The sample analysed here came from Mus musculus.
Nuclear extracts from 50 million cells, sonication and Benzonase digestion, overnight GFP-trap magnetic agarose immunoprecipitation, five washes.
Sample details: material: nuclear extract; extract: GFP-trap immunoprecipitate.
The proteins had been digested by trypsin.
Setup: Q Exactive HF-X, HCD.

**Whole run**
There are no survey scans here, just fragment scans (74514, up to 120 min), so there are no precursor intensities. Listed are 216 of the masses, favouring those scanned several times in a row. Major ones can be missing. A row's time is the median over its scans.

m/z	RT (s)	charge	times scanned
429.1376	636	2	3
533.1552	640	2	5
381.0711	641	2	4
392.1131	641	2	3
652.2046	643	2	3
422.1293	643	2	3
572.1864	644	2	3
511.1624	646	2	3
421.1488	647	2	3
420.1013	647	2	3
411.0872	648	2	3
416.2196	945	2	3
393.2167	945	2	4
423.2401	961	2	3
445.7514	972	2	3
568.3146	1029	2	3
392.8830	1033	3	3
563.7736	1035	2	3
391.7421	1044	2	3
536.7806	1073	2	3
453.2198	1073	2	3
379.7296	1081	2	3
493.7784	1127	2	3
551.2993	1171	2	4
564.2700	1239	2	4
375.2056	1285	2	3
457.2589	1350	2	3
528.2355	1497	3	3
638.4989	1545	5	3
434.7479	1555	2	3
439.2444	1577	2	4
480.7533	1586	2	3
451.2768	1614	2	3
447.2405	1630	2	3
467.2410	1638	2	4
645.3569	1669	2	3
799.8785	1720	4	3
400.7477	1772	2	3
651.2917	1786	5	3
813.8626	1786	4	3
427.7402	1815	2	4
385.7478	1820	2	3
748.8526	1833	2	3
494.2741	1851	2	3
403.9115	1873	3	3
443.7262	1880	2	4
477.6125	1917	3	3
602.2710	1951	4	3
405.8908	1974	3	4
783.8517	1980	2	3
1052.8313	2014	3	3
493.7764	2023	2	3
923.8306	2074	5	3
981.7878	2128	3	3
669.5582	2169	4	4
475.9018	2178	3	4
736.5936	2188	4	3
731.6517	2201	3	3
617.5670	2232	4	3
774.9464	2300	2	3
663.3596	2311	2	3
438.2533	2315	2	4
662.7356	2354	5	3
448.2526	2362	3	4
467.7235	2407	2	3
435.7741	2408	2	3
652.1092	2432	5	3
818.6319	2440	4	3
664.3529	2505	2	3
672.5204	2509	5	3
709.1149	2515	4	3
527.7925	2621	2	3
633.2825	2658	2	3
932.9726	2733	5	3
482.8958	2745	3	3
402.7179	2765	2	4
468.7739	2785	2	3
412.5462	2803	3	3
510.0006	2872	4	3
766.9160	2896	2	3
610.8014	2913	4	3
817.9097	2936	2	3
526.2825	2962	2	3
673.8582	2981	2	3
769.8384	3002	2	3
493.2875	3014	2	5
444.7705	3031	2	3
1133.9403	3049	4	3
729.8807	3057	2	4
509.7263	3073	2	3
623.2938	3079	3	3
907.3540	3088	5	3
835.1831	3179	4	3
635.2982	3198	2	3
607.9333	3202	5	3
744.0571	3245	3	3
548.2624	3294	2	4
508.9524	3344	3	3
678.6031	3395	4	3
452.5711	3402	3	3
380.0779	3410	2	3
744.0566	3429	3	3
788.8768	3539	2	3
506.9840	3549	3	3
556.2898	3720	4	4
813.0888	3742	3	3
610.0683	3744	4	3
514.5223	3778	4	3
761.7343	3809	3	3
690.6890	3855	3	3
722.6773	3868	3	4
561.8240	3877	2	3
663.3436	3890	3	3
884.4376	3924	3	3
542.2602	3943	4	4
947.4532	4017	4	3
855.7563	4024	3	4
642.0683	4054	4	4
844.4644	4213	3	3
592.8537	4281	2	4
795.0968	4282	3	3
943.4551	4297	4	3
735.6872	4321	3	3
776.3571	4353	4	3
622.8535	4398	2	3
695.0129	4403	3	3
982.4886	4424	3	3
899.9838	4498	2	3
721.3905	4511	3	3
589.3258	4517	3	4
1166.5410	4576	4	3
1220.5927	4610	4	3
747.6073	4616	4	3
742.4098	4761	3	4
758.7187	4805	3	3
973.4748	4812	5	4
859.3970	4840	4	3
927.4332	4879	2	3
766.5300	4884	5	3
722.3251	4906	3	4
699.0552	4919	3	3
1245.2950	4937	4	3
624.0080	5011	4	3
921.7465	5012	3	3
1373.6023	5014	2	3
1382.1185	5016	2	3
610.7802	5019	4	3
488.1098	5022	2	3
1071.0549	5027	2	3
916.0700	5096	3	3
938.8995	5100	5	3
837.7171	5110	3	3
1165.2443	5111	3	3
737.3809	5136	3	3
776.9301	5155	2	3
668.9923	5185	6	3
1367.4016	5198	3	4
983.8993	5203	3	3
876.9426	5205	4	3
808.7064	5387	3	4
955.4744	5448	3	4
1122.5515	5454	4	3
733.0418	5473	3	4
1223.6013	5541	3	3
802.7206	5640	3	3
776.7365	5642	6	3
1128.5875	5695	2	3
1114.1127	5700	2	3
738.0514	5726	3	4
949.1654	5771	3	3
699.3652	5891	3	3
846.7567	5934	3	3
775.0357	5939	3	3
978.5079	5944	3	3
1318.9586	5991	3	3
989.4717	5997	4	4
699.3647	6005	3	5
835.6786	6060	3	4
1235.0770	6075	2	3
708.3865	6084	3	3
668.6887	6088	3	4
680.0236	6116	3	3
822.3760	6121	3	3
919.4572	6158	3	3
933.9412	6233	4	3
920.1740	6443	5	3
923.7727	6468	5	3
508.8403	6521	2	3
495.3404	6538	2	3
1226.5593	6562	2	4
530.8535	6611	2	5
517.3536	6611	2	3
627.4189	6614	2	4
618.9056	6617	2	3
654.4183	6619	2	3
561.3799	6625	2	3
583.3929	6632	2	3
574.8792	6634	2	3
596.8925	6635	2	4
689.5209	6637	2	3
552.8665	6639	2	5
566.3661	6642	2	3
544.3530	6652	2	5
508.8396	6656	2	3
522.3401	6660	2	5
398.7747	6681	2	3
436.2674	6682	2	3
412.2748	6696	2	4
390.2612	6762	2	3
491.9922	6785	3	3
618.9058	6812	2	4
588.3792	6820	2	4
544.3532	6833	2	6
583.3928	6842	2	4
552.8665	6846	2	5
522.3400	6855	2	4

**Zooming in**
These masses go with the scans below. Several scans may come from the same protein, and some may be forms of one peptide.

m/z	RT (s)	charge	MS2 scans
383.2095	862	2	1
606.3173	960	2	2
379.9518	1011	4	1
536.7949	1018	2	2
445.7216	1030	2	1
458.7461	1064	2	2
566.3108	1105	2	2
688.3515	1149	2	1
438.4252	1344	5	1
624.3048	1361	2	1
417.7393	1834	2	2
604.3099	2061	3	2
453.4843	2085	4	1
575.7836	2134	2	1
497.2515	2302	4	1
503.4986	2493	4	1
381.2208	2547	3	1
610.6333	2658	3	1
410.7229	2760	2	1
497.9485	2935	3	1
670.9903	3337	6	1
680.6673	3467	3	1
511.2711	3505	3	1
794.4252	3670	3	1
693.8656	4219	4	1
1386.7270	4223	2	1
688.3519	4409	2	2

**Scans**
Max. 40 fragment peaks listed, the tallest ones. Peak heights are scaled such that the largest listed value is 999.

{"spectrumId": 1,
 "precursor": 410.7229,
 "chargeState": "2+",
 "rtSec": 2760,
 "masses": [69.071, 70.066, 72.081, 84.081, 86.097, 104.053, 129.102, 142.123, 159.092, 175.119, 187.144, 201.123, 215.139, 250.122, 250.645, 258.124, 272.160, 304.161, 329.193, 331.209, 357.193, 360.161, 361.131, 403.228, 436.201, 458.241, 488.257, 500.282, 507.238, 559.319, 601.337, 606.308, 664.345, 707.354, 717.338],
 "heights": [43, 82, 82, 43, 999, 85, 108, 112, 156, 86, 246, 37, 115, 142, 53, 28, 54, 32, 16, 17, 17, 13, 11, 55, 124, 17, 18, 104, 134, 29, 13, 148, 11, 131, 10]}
Annotated peaks: y2 = 250.122; y3 = 436.201; y4 = 507.238; y5 = 606.308; y6 = 707.354; b2 = 215.139; y1-H2O = 129.102; a2 = 187.144; internal-TV = 201.123; internal-AW = 258.124; internal-TVA = 272.160; internal-VAW = 357.193; internal-AWC = 361.131; internal-TVAW = 458.241; V immonium = 72.081; K-NH3 immonium = 84.081; L/I immonium = 86.097; W immonium = 159.092
Likeliest peptide: ITVAWCK, very high, 99%

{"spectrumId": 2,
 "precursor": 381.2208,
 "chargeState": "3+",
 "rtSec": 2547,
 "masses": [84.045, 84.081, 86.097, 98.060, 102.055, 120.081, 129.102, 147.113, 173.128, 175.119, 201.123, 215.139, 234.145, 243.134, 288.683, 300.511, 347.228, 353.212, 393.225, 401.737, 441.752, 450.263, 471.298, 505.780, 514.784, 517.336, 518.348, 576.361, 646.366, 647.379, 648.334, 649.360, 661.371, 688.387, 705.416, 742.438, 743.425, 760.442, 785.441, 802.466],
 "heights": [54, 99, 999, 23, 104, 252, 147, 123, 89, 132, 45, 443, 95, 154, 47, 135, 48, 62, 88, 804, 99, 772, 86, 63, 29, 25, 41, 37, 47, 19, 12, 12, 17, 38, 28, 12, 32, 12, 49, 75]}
Annotated peaks: y1 = 175.119; y6 = 705.416; y6^2 = 353.212; y7 = 802.466; y7^2 = 401.737; y8^2 = 450.263; y8^3 = 300.511; y9^2 = 514.784; b2 = 243.134; y6-NH3 = 688.387; y7-NH3 = 785.441; y7-NH3^2 = 393.225; y8-NH3^2 = 441.752; y9-H2O^2 = 505.780; a2 = 215.139; E-H2O immonium = 84.045; L/I immonium = 86.097; E immonium = 102.055; F immonium = 120.081
Likeliest peptide: IEPPGLFRGR, very high, 99%

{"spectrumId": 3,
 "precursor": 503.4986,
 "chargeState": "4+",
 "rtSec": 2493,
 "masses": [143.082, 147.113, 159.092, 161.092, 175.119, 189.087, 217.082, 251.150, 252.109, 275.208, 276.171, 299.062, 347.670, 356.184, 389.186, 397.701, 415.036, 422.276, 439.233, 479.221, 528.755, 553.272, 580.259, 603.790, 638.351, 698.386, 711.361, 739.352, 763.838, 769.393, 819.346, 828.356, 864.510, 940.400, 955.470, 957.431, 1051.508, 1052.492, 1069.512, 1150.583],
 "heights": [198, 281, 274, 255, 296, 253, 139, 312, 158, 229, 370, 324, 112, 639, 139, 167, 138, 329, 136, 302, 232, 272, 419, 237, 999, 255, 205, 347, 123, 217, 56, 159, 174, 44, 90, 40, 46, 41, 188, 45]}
Annotated peaks: y1 = 175.119; y5 = 711.361; y5^2 = 356.184; y7 = 957.431; y7^2 = 479.221; y8^2 = 528.755; y9^2 = 580.259; y12^2 = 763.838; y13^2 = 828.356; y5-NH3^2 = 347.670; y7-NH3 = 940.400; y13-H2O^2 = 819.346
Likeliest peptide: LLKEYGFCVMDNHRER with an M+1 precursor, high, 90%

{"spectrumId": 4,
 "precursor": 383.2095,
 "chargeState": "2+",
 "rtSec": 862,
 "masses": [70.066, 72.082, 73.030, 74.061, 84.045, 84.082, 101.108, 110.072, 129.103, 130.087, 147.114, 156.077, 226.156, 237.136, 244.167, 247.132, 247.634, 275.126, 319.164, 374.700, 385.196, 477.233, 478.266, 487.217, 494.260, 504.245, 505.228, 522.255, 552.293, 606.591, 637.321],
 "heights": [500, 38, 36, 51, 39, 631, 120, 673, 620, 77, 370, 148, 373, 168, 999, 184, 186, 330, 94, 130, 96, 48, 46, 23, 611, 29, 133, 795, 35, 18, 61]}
Annotated peaks: y1 = 147.114; y2 = 244.167; y5 = 552.293; b4 = 385.196; b5 = 522.255; y1-H2O = 129.103; y1-NH3 = 130.087; y2-H2O = 226.156; b5-H2O = 504.245; b5-NH3 = 505.228; a5 = 494.260; p-NH3^2 = 374.700; P immonium = 70.066; K-NH3 immonium = 84.082; K immonium = 101.108; H immonium = 110.072
Likeliest peptide: GRGNHPK, high, 95%

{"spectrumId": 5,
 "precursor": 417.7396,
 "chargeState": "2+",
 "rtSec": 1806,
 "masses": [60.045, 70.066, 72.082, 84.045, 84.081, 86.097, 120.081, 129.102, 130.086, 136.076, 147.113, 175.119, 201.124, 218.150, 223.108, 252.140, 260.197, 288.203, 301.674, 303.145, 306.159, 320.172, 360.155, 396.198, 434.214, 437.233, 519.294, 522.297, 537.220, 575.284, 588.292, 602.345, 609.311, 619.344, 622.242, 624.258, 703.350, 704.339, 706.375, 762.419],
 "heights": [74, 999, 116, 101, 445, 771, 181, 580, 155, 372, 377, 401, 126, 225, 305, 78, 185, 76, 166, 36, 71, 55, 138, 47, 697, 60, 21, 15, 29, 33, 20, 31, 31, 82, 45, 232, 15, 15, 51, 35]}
Annotated peaks: y1 = 147.113; y2 = 260.197; y4 = 522.297; y5 = 619.344; y6 = 706.375; b5 = 575.284; y1-H2O = 129.102; y1-NH3 = 130.086; internal-PFD = 360.155; S immonium = 60.045; P immonium = 70.066; K-NH3 immonium = 84.081; L/I immonium = 86.097; F immonium = 120.081
Likeliest peptide: KSPFDIK, very high, 98%

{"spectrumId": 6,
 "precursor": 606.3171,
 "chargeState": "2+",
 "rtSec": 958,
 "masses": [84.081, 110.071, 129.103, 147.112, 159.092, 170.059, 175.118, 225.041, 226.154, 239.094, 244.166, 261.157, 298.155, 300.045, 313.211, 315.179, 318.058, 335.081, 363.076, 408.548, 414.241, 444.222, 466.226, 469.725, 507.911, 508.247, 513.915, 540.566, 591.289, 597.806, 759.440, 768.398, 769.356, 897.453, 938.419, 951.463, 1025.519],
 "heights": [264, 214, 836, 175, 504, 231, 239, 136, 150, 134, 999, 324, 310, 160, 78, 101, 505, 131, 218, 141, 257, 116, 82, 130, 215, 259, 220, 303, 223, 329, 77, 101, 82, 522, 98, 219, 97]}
Annotated peaks: y1 = 147.112; y2 = 261.157; y6 = 768.398; y7 = 897.453; b2 = 315.179; b3 = 444.222; b7 = 951.463; y1-H2O = 129.103; b2-NH3 = 298.155; p-NH3^2 = 597.806; K-NH3 immonium = 84.081; H immonium = 110.071; W immonium = 159.092
Likeliest peptide: WKEVRHDNK, very high, 98%

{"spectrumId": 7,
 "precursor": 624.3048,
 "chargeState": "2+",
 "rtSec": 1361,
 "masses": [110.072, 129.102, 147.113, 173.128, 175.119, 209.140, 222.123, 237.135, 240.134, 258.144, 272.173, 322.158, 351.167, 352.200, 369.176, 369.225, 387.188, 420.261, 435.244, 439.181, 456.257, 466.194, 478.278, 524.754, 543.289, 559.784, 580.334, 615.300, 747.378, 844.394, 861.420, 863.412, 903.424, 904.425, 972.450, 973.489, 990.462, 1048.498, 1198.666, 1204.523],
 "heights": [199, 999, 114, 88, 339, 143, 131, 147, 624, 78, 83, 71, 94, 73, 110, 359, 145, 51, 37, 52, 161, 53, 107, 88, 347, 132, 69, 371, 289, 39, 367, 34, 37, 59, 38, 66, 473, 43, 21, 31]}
Annotated peaks: y1 = 175.119; y2 = 272.173; y3 = 369.225; y4 = 456.257; y5 = 543.289; y7 = 747.378; y8 = 861.420; y9 = 990.462; y10^2 = 559.784; b2 = 258.144; b3 = 387.188; y3-NH3 = 352.200; y8-NH3 = 844.394; y9-H2O = 972.450; b2-H2O = 240.134; b3-H2O = 369.176; p-H2O^2 = 615.300
Likeliest peptide: EKENGFSSPPR, very high, 99%

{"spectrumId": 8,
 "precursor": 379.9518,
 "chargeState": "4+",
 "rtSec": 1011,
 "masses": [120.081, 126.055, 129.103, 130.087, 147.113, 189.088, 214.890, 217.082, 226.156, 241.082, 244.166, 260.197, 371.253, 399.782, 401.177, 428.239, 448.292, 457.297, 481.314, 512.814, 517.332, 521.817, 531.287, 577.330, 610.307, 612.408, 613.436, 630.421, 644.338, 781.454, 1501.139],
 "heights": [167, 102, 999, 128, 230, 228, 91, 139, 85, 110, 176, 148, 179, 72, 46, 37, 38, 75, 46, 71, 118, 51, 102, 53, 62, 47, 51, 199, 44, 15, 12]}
Annotated peaks: y1 = 147.113; y2 = 244.166; y5 = 613.436; y7^2 = 399.782; y8^2 = 457.297; y9^2 = 521.817; b2 = 217.082; y1-H2O = 129.103; y1-NH3 = 130.087; y2-H2O = 226.156; y8-H2O^2 = 448.292; y9-H2O^2 = 512.814; y10-H2O^2 = 577.330; a2 = 189.088
Likeliest peptide: SEEEEDGKLKKPK, very high, 99%

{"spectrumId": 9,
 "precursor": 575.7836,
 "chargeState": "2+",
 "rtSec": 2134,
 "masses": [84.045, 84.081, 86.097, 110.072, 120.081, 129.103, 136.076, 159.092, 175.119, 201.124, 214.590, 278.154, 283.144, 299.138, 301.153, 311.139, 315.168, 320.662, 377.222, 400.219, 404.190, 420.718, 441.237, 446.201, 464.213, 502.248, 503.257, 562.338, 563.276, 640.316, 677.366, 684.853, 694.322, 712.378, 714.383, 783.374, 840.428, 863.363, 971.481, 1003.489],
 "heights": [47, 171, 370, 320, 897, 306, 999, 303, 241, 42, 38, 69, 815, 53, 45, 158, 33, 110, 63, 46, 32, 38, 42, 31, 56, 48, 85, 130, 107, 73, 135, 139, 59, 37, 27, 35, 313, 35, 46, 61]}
Annotated peaks: y2 = 278.154; y3 = 377.222; y5 = 562.338; y6 = 677.366; y7 = 840.428; y7^2 = 420.718; y8 = 1003.489; y8^2 = 502.248; b2 = 311.139; y1-H2O = 129.103; a2 = 283.144; internal-DGK = 301.153; internal-DGKV = 400.219; internal-YDGK = 464.213; K-NH3 immonium = 84.081; F immonium = 120.081; Y immonium = 136.076
Likeliest peptide: FYYDGKVMK, very high, 99%

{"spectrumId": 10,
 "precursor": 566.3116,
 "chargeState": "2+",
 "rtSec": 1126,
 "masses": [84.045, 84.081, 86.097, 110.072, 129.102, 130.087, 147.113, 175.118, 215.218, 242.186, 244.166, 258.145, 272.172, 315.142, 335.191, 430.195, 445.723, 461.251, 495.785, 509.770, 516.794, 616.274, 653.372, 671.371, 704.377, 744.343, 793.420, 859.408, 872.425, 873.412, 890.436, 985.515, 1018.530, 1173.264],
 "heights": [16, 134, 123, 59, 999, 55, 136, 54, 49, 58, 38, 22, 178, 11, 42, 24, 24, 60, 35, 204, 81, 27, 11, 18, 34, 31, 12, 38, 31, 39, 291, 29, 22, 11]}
Annotated peaks: y1 = 147.113; y3 = 461.251; y5 = 704.377; y7 = 890.436; y7^2 = 445.723; y8 = 1018.530; y8^2 = 509.770; b2 = 242.186; b6 = 671.371; b8 = 985.515; y1-H2O = 129.102; y1-NH3 = 130.087; y2-NH3 = 258.145; y7-H2O = 872.425; y7-NH3 = 873.412; internal-GEKD = 430.195; E-H2O immonium = 84.045; K-NH3 immonium = 84.081; L/I immonium = 86.097
Likeliest peptide: IKGEKDWQK, very high, 99%

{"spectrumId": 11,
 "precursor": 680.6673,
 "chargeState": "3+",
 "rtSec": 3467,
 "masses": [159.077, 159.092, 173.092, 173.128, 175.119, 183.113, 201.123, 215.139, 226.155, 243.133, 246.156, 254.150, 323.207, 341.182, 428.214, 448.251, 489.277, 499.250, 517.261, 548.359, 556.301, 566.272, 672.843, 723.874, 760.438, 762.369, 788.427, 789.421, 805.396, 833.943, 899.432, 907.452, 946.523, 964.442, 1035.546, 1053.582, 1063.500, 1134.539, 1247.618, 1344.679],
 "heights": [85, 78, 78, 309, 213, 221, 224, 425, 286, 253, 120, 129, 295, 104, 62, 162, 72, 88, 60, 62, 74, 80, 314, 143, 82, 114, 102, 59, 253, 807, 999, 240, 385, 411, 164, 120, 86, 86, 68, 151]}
Annotated peaks: y1 = 175.119; y4 = 448.251; y7 = 805.396; y15^2 = 899.432; b2 = 243.133; a2 = 215.139
Likeliest peptide: LESTYEIRQDIEDSVSR, high, 90%
Further peaks fit a co-eluting peptide: VTASSGITIPKPPKPPDKPLMPYMR (4+, m/z 681.13): b2 = 201.123; y4 = 566.272; y7 = 907.452; y8 = 1035.546; y10 = 1247.618; y11 = 1344.679

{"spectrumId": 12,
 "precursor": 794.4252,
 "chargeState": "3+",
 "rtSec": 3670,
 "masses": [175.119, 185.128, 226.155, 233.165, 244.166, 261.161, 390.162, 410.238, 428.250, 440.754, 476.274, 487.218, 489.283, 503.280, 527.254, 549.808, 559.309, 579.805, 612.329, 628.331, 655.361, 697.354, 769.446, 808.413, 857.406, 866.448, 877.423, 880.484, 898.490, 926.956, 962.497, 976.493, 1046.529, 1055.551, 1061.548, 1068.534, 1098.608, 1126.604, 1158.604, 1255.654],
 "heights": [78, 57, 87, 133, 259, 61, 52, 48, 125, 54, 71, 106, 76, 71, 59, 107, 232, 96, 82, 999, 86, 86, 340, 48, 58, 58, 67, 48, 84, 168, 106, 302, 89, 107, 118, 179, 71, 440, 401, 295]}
Annotated peaks: y5 = 559.309; y7 = 769.446; y8 = 898.490; y9 = 1061.548; y10 = 1158.604; y10^2 = 579.805; y11 = 1255.654; y11^2 = 628.331; b2 = 261.161; b4 = 527.254; b5 = 655.361; b9 = 1055.551; b10 = 1126.604; b11^2 = 612.329; b19^2 = 1068.534; y8-H2O = 880.484; a2 = 233.165; a10 = 1098.608; internal-PPYE = 487.218; internal-PPYEPL = 697.354
Likeliest peptide: FLEHKGPVFAPPYEPLPESVK, very high, 99%

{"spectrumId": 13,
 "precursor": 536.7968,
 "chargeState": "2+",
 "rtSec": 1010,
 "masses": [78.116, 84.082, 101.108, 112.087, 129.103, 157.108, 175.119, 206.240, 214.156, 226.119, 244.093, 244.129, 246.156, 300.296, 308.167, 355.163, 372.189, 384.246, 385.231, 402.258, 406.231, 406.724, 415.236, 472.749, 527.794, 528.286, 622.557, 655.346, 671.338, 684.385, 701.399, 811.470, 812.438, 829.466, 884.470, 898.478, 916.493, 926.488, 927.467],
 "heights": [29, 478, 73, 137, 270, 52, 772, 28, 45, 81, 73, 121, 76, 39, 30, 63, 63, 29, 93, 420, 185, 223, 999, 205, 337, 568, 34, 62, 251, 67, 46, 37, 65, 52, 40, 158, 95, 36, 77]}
Annotated peaks: y1 = 175.119; y3 = 402.258; y7 = 829.466; y7^2 = 415.236; y8^2 = 472.749; b2 = 244.129; b3 = 372.189; b6 = 671.338; b8 = 898.478; y1-H2O = 157.108; y3-H2O = 384.246; y3-NH3 = 385.231; y6-NH3 = 684.385; y7-NH3 = 812.438; y7-H2O^2 = 406.231; y7-NH3^2 = 406.724; y8-H2O = 926.488; y8-NH3 = 927.467; b2-H2O = 226.119; b3-NH3 = 355.163; a1 = 101.108; p-H2O^2 = 527.794; p-NH3^2 = 528.286; internal-DQ = 244.093; K-NH3 immonium = 84.082; R-NH3 immonium = 112.087
Likeliest peptide: KDQLADARR, very high, 99%

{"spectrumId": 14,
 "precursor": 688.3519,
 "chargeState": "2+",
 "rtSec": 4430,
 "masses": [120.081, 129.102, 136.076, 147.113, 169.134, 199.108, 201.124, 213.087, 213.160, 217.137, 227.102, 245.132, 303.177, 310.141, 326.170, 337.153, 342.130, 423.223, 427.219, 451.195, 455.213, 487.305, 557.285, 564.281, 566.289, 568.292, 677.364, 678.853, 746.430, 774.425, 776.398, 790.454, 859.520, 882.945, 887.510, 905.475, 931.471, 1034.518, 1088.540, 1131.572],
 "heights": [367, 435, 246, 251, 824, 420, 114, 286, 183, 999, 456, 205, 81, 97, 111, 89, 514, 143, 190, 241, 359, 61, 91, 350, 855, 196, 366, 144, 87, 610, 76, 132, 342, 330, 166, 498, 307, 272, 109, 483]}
Annotated peaks: y1 = 147.113; y3 = 337.153; y4 = 451.195; y5 = 564.281; y6 = 677.364; y7 = 790.454; y8 = 905.475; y9 = 1034.518; y10 = 1131.572; y10^2 = 566.289; b2 = 245.132; y1-H2O = 129.102; y10-H2O^2 = 557.285; a2 = 217.137; internal-PED = 342.130; internal-PEDI = 455.213
Likeliest peptide: IMPEDIIINCSK, very high, 99%

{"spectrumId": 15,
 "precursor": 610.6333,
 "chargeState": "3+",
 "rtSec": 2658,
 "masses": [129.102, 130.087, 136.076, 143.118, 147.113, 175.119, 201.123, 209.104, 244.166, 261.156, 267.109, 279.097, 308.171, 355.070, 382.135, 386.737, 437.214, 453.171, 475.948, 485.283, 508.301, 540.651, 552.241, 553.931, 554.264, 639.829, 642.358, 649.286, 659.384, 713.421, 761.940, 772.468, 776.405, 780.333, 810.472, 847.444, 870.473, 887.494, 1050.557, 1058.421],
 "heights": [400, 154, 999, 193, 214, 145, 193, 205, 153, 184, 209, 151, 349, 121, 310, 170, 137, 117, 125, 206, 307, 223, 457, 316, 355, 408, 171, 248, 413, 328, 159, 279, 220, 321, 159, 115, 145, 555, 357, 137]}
Annotated peaks: y1 = 147.113; y2 = 261.156; y5 = 659.384; y6 = 772.468; y6^2 = 386.737; y7 = 887.494; y8 = 1050.557; y10^2 = 639.829; y13^3 = 553.931; b3 = 308.171; b4 = 437.214; b5 = 552.241; b7 = 780.333; b9 = 1058.421; y1-H2O = 129.102; y1-NH3 = 130.087; y5-NH3 = 642.358; y7-NH3 = 870.473; a2 = 143.118; internal-AH = 209.104; internal-HE = 267.109; internal-YD = 279.097; internal-HED = 382.135; internal-AHED = 453.171; Y immonium = 136.076; y13^3 M+1 = 554.264
Likeliest peptide: VAHEDPMYDIIRENK, very high, 99%

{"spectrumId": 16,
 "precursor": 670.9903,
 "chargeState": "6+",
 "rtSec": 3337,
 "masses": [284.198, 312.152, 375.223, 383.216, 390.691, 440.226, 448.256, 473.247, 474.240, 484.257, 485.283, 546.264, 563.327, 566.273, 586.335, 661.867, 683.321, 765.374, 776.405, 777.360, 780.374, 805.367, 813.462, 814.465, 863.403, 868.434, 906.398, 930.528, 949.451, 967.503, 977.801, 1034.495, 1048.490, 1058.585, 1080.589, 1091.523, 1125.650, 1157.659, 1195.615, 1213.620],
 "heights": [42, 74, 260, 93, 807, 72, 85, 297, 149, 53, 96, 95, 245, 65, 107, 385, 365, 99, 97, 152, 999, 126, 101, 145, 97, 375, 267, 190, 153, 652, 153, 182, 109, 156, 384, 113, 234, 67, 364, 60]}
Annotated peaks: y3 = 383.216; y6 = 683.321; y7 = 780.374; y7^2 = 390.691; y8^2 = 440.226; y10 = 1091.523; y10^2 = 546.264; b6 = 777.360; b7 = 906.398; b8 = 1034.495; b9^2 = 566.273; b13^2 = 765.374; internal-PDV = 312.152
Likeliest peptide: HLESFYEKPPPGFIKEDETKPEDCIPDVPGNEHAR, high, 90%
Further peaks fit a co-eluting peptide: ALVQNDTLLQVK (2+, m/z 671.39): b3 = 284.198; y8 = 930.528; y9 = 1058.585; y10 = 1157.659

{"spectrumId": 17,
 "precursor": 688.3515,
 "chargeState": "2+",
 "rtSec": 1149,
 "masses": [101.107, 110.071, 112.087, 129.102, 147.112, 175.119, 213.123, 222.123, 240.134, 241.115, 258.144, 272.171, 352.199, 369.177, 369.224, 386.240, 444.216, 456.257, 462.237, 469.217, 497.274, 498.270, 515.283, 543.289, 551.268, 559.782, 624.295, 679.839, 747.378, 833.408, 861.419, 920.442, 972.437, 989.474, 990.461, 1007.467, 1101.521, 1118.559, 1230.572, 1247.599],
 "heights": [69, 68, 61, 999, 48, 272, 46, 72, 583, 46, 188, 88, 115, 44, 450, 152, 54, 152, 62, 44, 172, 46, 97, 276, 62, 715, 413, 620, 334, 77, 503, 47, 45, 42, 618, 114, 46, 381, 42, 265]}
Compared with scan 7, this peptide measures about 128.09 Da heavier. The peaks in common include that scan's y2, y3, y4, y5, y7, y8, y9 and y10^2. Moved by the same mass: scan 7's b2 to 386.240 (b3 here), b3 to 515.283 (b4 here).
Annotated peaks: y1 = 175.119; y2 = 272.171; y3 = 369.224; y4 = 456.257; y5 = 543.289; y7 = 747.378; y8 = 861.419; y9 = 990.461; y10 = 1118.559; y10^2 = 559.782; y11 = 1247.599; y11^2 = 624.295; b2 = 258.144; b3 = 386.240; b4 = 515.283; b7 = 833.408; b8 = 920.442; b9 = 1007.467; y3-NH3 = 352.199; y10-NH3 = 1101.521; y10-NH3^2 = 551.268; y11-NH3 = 1230.572; b2-H2O = 240.134; b2-NH3 = 241.115; b4-H2O = 497.274; b9-H2O = 989.474; a1 = 101.107; p-NH3^2 = 679.839; internal-SSPP = 369.177; R-NH3 immonium = 112.087
Likeliest peptide: KEKENGFSSPPR, very high, 99%

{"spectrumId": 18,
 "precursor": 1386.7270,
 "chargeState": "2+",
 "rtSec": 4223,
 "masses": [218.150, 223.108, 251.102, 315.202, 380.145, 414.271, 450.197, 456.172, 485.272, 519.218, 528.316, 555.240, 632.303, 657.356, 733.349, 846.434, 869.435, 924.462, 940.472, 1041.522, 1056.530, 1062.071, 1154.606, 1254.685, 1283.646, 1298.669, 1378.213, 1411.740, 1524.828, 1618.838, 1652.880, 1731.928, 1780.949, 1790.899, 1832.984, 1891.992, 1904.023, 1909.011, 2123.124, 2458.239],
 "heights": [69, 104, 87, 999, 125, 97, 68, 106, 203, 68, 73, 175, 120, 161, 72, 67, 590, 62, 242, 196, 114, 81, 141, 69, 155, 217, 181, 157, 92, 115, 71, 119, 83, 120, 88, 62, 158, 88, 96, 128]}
Annotated peaks: y2 = 218.150; y3 = 315.202; y4 = 414.271; y5 = 528.316; y6 = 657.356; y8 = 869.435; y9 = 940.472; y10 = 1041.522; y11 = 1154.606; y12 = 1283.646; y13 = 1411.740; y14 = 1524.828; y15 = 1652.880; y16 = 1780.949; y17 = 1909.011; y19 = 2123.124; y19^2 = 1062.071; b4 = 450.197; b14 = 1618.838; b15 = 1731.928; b16 = 1832.984; b17 = 1904.023; b22 = 2458.239; y17-NH3 = 1891.992; b5-H2O = 519.218; b6-H2O = 632.303; b7-H2O = 733.349; b8-H2O = 846.434; p-NH3^2 = 1378.213; internal-PDEN = 456.172; internal-PDENV = 555.240
Likeliest peptide: TYNASITLQQQLKELTAPDENVPAK, very high, 99%

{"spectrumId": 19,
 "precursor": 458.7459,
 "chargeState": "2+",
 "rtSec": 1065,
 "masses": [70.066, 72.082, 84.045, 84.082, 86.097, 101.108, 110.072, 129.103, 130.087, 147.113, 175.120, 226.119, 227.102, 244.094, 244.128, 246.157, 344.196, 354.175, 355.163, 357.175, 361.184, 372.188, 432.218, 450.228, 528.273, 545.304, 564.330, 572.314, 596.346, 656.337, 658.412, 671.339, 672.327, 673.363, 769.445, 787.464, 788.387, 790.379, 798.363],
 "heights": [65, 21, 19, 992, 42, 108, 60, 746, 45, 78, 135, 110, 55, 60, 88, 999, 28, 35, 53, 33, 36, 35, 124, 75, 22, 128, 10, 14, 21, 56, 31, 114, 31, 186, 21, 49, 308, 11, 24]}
Compared with scan 13, the neutral mass is about 156.10 Da lighter. Recurring here: that scan's b2, b3, b6 and y1. Shifted by that mass: that scan's y3 to 246.157 (y2 here), y7 to 673.363 (y6 here).
Annotated peaks: y1 = 175.120; y2 = 246.157; y3 = 361.184; y4 = 432.218; y5 = 545.304; y6 = 673.363; y7 = 788.387; b2 = 244.128; b3 = 372.188; b6 = 671.339; y5-NH3 = 528.273; y6-NH3 = 656.337; b2-H2O = 226.119; b2-NH3 = 227.102; b3-H2O = 354.175; b3-NH3 = 355.163; a1 = 101.108; a3 = 344.196; p-NH3^2 = 450.228; internal-DQ = 244.094; internal-DQL = 357.175; Q-NH3 immonium = 84.045; K-NH3 immonium = 84.082; L/I immonium = 86.097
Likeliest peptide: KDQLADAR, very high, 99%

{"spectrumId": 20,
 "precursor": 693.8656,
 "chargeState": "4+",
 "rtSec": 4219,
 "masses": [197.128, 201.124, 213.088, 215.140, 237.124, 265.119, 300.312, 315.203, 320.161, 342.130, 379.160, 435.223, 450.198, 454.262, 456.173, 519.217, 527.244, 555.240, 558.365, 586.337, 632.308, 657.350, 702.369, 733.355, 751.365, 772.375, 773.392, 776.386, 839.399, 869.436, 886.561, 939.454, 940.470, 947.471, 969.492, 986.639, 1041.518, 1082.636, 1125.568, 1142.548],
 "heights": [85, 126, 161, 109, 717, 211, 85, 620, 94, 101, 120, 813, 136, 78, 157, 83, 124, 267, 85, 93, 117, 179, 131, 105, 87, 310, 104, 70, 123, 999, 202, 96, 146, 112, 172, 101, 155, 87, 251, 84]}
The same neutral mass as scan 18, in a different charge state and at about the same time. The peaks in common include scan 18's b4, y3, y6, y8, y9 and y10.
Annotated peaks: y3 = 315.203; y6 = 657.350; y7 = 772.375; y8 = 869.436; y8^2 = 435.223; y9 = 940.470; y10 = 1041.518; b2 = 265.119; b3 = 379.160; b4 = 450.198; b7 = 751.365; y2-NH3 = 201.124; b5-H2O = 519.217; b6-H2O = 632.308; b7-H2O = 733.355; a2 = 237.124; internal-VP = 197.128; internal-PD = 213.088; internal-IT = 215.140; internal-PDE = 342.130; internal-PDEN = 456.173; internal-PDENV = 555.240
Likeliest peptide: TYNASITLQQQLKELTAPDENVPAK, high, 90%

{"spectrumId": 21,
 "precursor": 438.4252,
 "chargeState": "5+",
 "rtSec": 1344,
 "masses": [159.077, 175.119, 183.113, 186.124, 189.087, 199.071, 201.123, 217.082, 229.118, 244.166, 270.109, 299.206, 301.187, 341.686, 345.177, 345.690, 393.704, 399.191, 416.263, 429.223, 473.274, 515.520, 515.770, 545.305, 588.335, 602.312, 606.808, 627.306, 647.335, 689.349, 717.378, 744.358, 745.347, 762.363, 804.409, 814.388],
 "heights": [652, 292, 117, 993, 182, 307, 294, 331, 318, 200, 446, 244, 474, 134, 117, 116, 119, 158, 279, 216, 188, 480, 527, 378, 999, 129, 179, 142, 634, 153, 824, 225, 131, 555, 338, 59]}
Annotated peaks: y1 = 175.119; y3 = 416.263; y4 = 545.305; y5^2 = 341.686; b2 = 217.082; b13^2 = 689.349; b2-H2O = 199.071; a2 = 189.087
Likeliest peptide: (ac)-SSGAGSRRPREPPEHELQR, high, 90%

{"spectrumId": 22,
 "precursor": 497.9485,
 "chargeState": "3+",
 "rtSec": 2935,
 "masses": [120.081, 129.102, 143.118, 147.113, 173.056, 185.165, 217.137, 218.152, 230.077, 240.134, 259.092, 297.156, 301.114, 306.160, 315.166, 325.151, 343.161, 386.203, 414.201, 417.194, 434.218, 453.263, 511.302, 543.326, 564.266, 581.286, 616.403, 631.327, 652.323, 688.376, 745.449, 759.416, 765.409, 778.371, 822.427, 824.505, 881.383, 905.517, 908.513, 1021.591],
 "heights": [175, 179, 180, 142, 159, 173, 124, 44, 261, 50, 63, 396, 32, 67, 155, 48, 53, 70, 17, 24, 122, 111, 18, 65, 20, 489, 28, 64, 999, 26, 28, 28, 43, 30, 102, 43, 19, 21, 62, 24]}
Annotated peaks: y1 = 147.113; y5 = 616.403; y6 = 745.449; y7 = 908.513; y8 = 1021.591; y8^2 = 511.302; y1-H2O = 129.102; y11-NH3^2 = 688.376; a2 = 185.165
Likeliest peptide: VIEEIYEKEIVK, high, 90%
Further peaks fit a co-eluting peptide: GDGLAFQMR (2+, m/z 497.74): b2 = 173.056; b3 = 230.077; y2 = 306.160; b4 = 343.161; b5 = 414.201; y3 = 434.218; y4 = 581.286; y5 = 652.323; y6 = 765.409; y7 = 822.427

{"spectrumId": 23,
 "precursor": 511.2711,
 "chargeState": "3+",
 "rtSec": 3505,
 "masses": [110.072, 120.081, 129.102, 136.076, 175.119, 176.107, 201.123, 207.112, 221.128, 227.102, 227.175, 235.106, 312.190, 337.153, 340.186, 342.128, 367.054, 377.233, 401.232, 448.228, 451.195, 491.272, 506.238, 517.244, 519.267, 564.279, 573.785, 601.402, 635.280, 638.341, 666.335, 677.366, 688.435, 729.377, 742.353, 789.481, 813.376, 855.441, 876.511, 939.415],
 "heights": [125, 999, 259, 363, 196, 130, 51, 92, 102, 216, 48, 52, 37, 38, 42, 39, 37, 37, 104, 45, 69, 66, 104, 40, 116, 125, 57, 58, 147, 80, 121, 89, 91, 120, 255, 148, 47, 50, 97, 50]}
Compared with scan 14, this peptide measures about 156.10 Da heavier. Shared peaks include scan 14's y3, y4, y5 and y6. Moved by the same mass: scan 14's b2 to 401.232 (b3 here).
Annotated peaks: y3 = 337.153; y4 = 451.195; y5 = 564.279; y6 = 677.366; b3 = 401.232; b3^2 = 201.123; b6 = 742.353; b7 = 855.441; y1-H2O = 129.102
Likeliest peptide: RIMPEDIIINCSK, very high, 99%

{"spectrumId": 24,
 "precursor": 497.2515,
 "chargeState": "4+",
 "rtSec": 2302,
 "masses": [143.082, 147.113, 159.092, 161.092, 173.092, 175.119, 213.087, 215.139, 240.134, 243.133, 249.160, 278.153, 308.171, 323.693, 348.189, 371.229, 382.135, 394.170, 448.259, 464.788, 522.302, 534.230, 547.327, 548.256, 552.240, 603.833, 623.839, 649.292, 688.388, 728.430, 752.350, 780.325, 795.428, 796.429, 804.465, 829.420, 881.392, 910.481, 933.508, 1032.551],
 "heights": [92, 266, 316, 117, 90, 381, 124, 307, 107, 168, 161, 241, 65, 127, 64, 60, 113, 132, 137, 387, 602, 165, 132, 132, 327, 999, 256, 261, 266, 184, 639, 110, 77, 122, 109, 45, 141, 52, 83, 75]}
Against scan 15, this peptide measures about 156.10 Da heavier. Recurring here: scan 15's b3 and b5. Moved by the same mass, divided by the ion's charge: that scan's y6^2 to 464.788 (y7^2 here).
Annotated peaks: y1 = 175.119; y7^2 = 464.788; y8^2 = 522.302; y9^2 = 603.833; b3 = 308.171; b5 = 552.240; b6 = 649.292; b5-H2O = 534.230; internal-DP = 213.087; internal-HED = 382.135
Likeliest peptide: VAHEDPMYDIIRENKR, high, 90%
Further peaks fit a co-eluting peptide: LKEALEKEVGIMK (3+, m/z 496.62): y1 = 147.113; y2 = 278.153; b3 = 371.229; y4 = 448.259; y5 = 547.327; y7 = 804.465; y8 = 933.508

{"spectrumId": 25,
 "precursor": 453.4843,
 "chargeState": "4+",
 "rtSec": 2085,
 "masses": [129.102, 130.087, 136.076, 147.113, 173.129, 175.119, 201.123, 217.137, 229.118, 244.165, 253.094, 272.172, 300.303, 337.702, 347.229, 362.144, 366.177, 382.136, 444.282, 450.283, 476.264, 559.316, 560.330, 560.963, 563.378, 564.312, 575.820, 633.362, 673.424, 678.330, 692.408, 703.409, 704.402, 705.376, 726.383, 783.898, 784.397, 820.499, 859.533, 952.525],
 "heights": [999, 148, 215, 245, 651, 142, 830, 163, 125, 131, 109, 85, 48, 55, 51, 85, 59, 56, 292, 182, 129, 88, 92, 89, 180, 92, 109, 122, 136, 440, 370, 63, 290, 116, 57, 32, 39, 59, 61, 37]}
Annotated peaks: y1 = 147.113; y3 = 450.283; y5 = 692.408; y6 = 820.499; y11^2 = 726.383; y12^2 = 783.898; y1-H2O = 129.102; y1-NH3 = 130.087; y5-H2O^2 = 337.702; a2 = 217.137; internal-LDH = 366.177; internal-DHE = 382.136; Y immonium = 136.076; y12^2 M+1 = 784.397
Likeliest peptide: MLDHEYTTKEIFRK, very high, 99%

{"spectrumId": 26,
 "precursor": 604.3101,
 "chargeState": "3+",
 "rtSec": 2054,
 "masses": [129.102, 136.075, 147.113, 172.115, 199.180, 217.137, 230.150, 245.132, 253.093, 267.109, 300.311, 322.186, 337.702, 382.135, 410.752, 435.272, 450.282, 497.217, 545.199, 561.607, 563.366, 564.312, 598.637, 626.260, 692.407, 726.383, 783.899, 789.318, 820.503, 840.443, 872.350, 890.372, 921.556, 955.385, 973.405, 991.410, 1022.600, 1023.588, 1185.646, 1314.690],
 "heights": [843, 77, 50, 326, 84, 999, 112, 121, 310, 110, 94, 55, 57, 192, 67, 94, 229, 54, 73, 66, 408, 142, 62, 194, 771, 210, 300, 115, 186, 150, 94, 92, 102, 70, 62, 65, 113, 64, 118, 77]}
The same neutral mass as scan 25, at another charge. Shared peaks include scan 25's y1, y3, y5, y6, y11^2 and y12^2.
Annotated peaks: y1 = 147.113; y3 = 450.282; y4 = 563.366; y5 = 692.407; y6 = 820.503; y6^2 = 410.752; y7 = 921.556; y8 = 1022.600; y9 = 1185.646; y10 = 1314.690; y11^2 = 726.383; y12^2 = 783.899; y13^2 = 840.443; b2 = 245.132; b4 = 497.217; b5 = 626.260; b6 = 789.318; b7 = 890.372; b8 = 991.410; y1-H2O = 129.102; y5-H2O^2 = 337.702; b7-H2O = 872.350; b8-H2O = 973.405; a2 = 217.137; p-NH3^3 = 598.637; internal-TK = 230.150; internal-DH = 253.093; internal-HE = 267.109; internal-DHE = 382.135; internal-DHEY = 545.199; Y immonium = 136.075
Likeliest peptide: MLDHEYTTKEIFRK, very high, 99%

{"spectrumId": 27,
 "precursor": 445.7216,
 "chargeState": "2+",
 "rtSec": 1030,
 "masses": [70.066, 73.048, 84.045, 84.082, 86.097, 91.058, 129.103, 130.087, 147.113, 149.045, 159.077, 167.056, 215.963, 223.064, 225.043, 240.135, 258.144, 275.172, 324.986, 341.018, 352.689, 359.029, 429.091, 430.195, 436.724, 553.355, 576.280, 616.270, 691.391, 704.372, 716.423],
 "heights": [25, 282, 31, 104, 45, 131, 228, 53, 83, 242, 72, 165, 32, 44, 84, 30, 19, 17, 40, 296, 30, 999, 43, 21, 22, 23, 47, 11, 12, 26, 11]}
Relative to scan 10, this peptide measures about 241.18 Da lighter. Recurring here: scan 10's y1 and y5. Shifted by that mass: scan 10's b6 to 430.195 (b4 here).
Annotated peaks: y1 = 147.113; y2 = 275.172; y4 = 576.280; y5 = 704.372; y5^2 = 352.689; b4 = 430.195; b5 = 616.270; y1-H2O = 129.103; y1-NH3 = 130.087; y2-NH3 = 258.144; a2 = 159.077; E-H2O immonium = 84.045; K-NH3 immonium = 84.082
Likeliest peptide: GEKDWQK, high, 90%

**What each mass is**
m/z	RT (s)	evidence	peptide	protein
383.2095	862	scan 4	GRGNHPK	Top1
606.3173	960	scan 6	WKEVRHDNK	Top1
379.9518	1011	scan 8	SEEEEDGKLKKPK	Top1
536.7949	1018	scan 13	KDQLADARR	Top1
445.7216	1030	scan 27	GEKDWQK	Top1
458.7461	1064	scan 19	KDQLADAR	Top1
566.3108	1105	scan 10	IKGEKDWQK	Top1
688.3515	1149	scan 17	KEKENGFSSPPR	Top1
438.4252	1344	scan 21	(ac)-SSGAGSRRPREPPEHELQR	rp9
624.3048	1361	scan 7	EKENGFSSPPR	Top1
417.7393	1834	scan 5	KSPFDIK	Aqr
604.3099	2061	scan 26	MLDHEYTTKEIFRK	Top1
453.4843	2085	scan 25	MLDHEYTTKEIFRK	Top1
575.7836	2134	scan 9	FYYDGKVMK	Top1
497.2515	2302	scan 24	VAHEDPMYDIIRENKR	rp9
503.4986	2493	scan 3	LLKEYGFCVMDNHRER with an M+1 precursor	Top1
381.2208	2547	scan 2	IEPPGLFRGR	Top1
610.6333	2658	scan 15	VAHEDPMYDIIRENK	rp9
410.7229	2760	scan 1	ITVAWCK	Top1
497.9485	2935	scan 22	VIEEIYEKEIVK	Aqr
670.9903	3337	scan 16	HLESFYEKPPPGFIKEDETKPEDCIPDVPGNEHAR	rp9
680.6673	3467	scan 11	LESTYEIRQDIEDSVSR	Aqr
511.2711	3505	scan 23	RIMPEDIIINCSK	Top1
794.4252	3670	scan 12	FLEHKGPVFAPPYEPLPESVK	Top1
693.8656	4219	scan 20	TYNASITLQQQLKELTAPDENVPAK	Top1
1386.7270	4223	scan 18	TYNASITLQQQLKELTAPDENVPAK	Top1
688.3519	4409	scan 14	IMPEDIIINCSK	Top1

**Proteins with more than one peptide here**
- Scans 1, 2, 3, 4, 6, 7, 8, 9, 10, 12, 13, 14, 17, 18, 19, 20, 23, 25, 26 and 27: 18 peptides of DNA topoisomerase 1 (Top1, Q04750). These scans cover residues 106-117, 167-179, 221-250, 265-278, 336-351, 357-371, 378-390, 403-411, 437-445, 593-617, 657-665 and 730-736 of its 767 residues.
- Scans 5, 11 and 22: 3 peptides of RNA helicase aquarius (Aqr, Q8CFQ3). These scans cover residues 38-56 and 475-491 of its 1481 residues.
- Scans 15, 16, 21 and 24: 4 peptides of Retinitis pigmentosa 9 protein homolog (rp9, P97762). These scans cover residues 2-20, 39-73 and 127-142 of its 213 residues.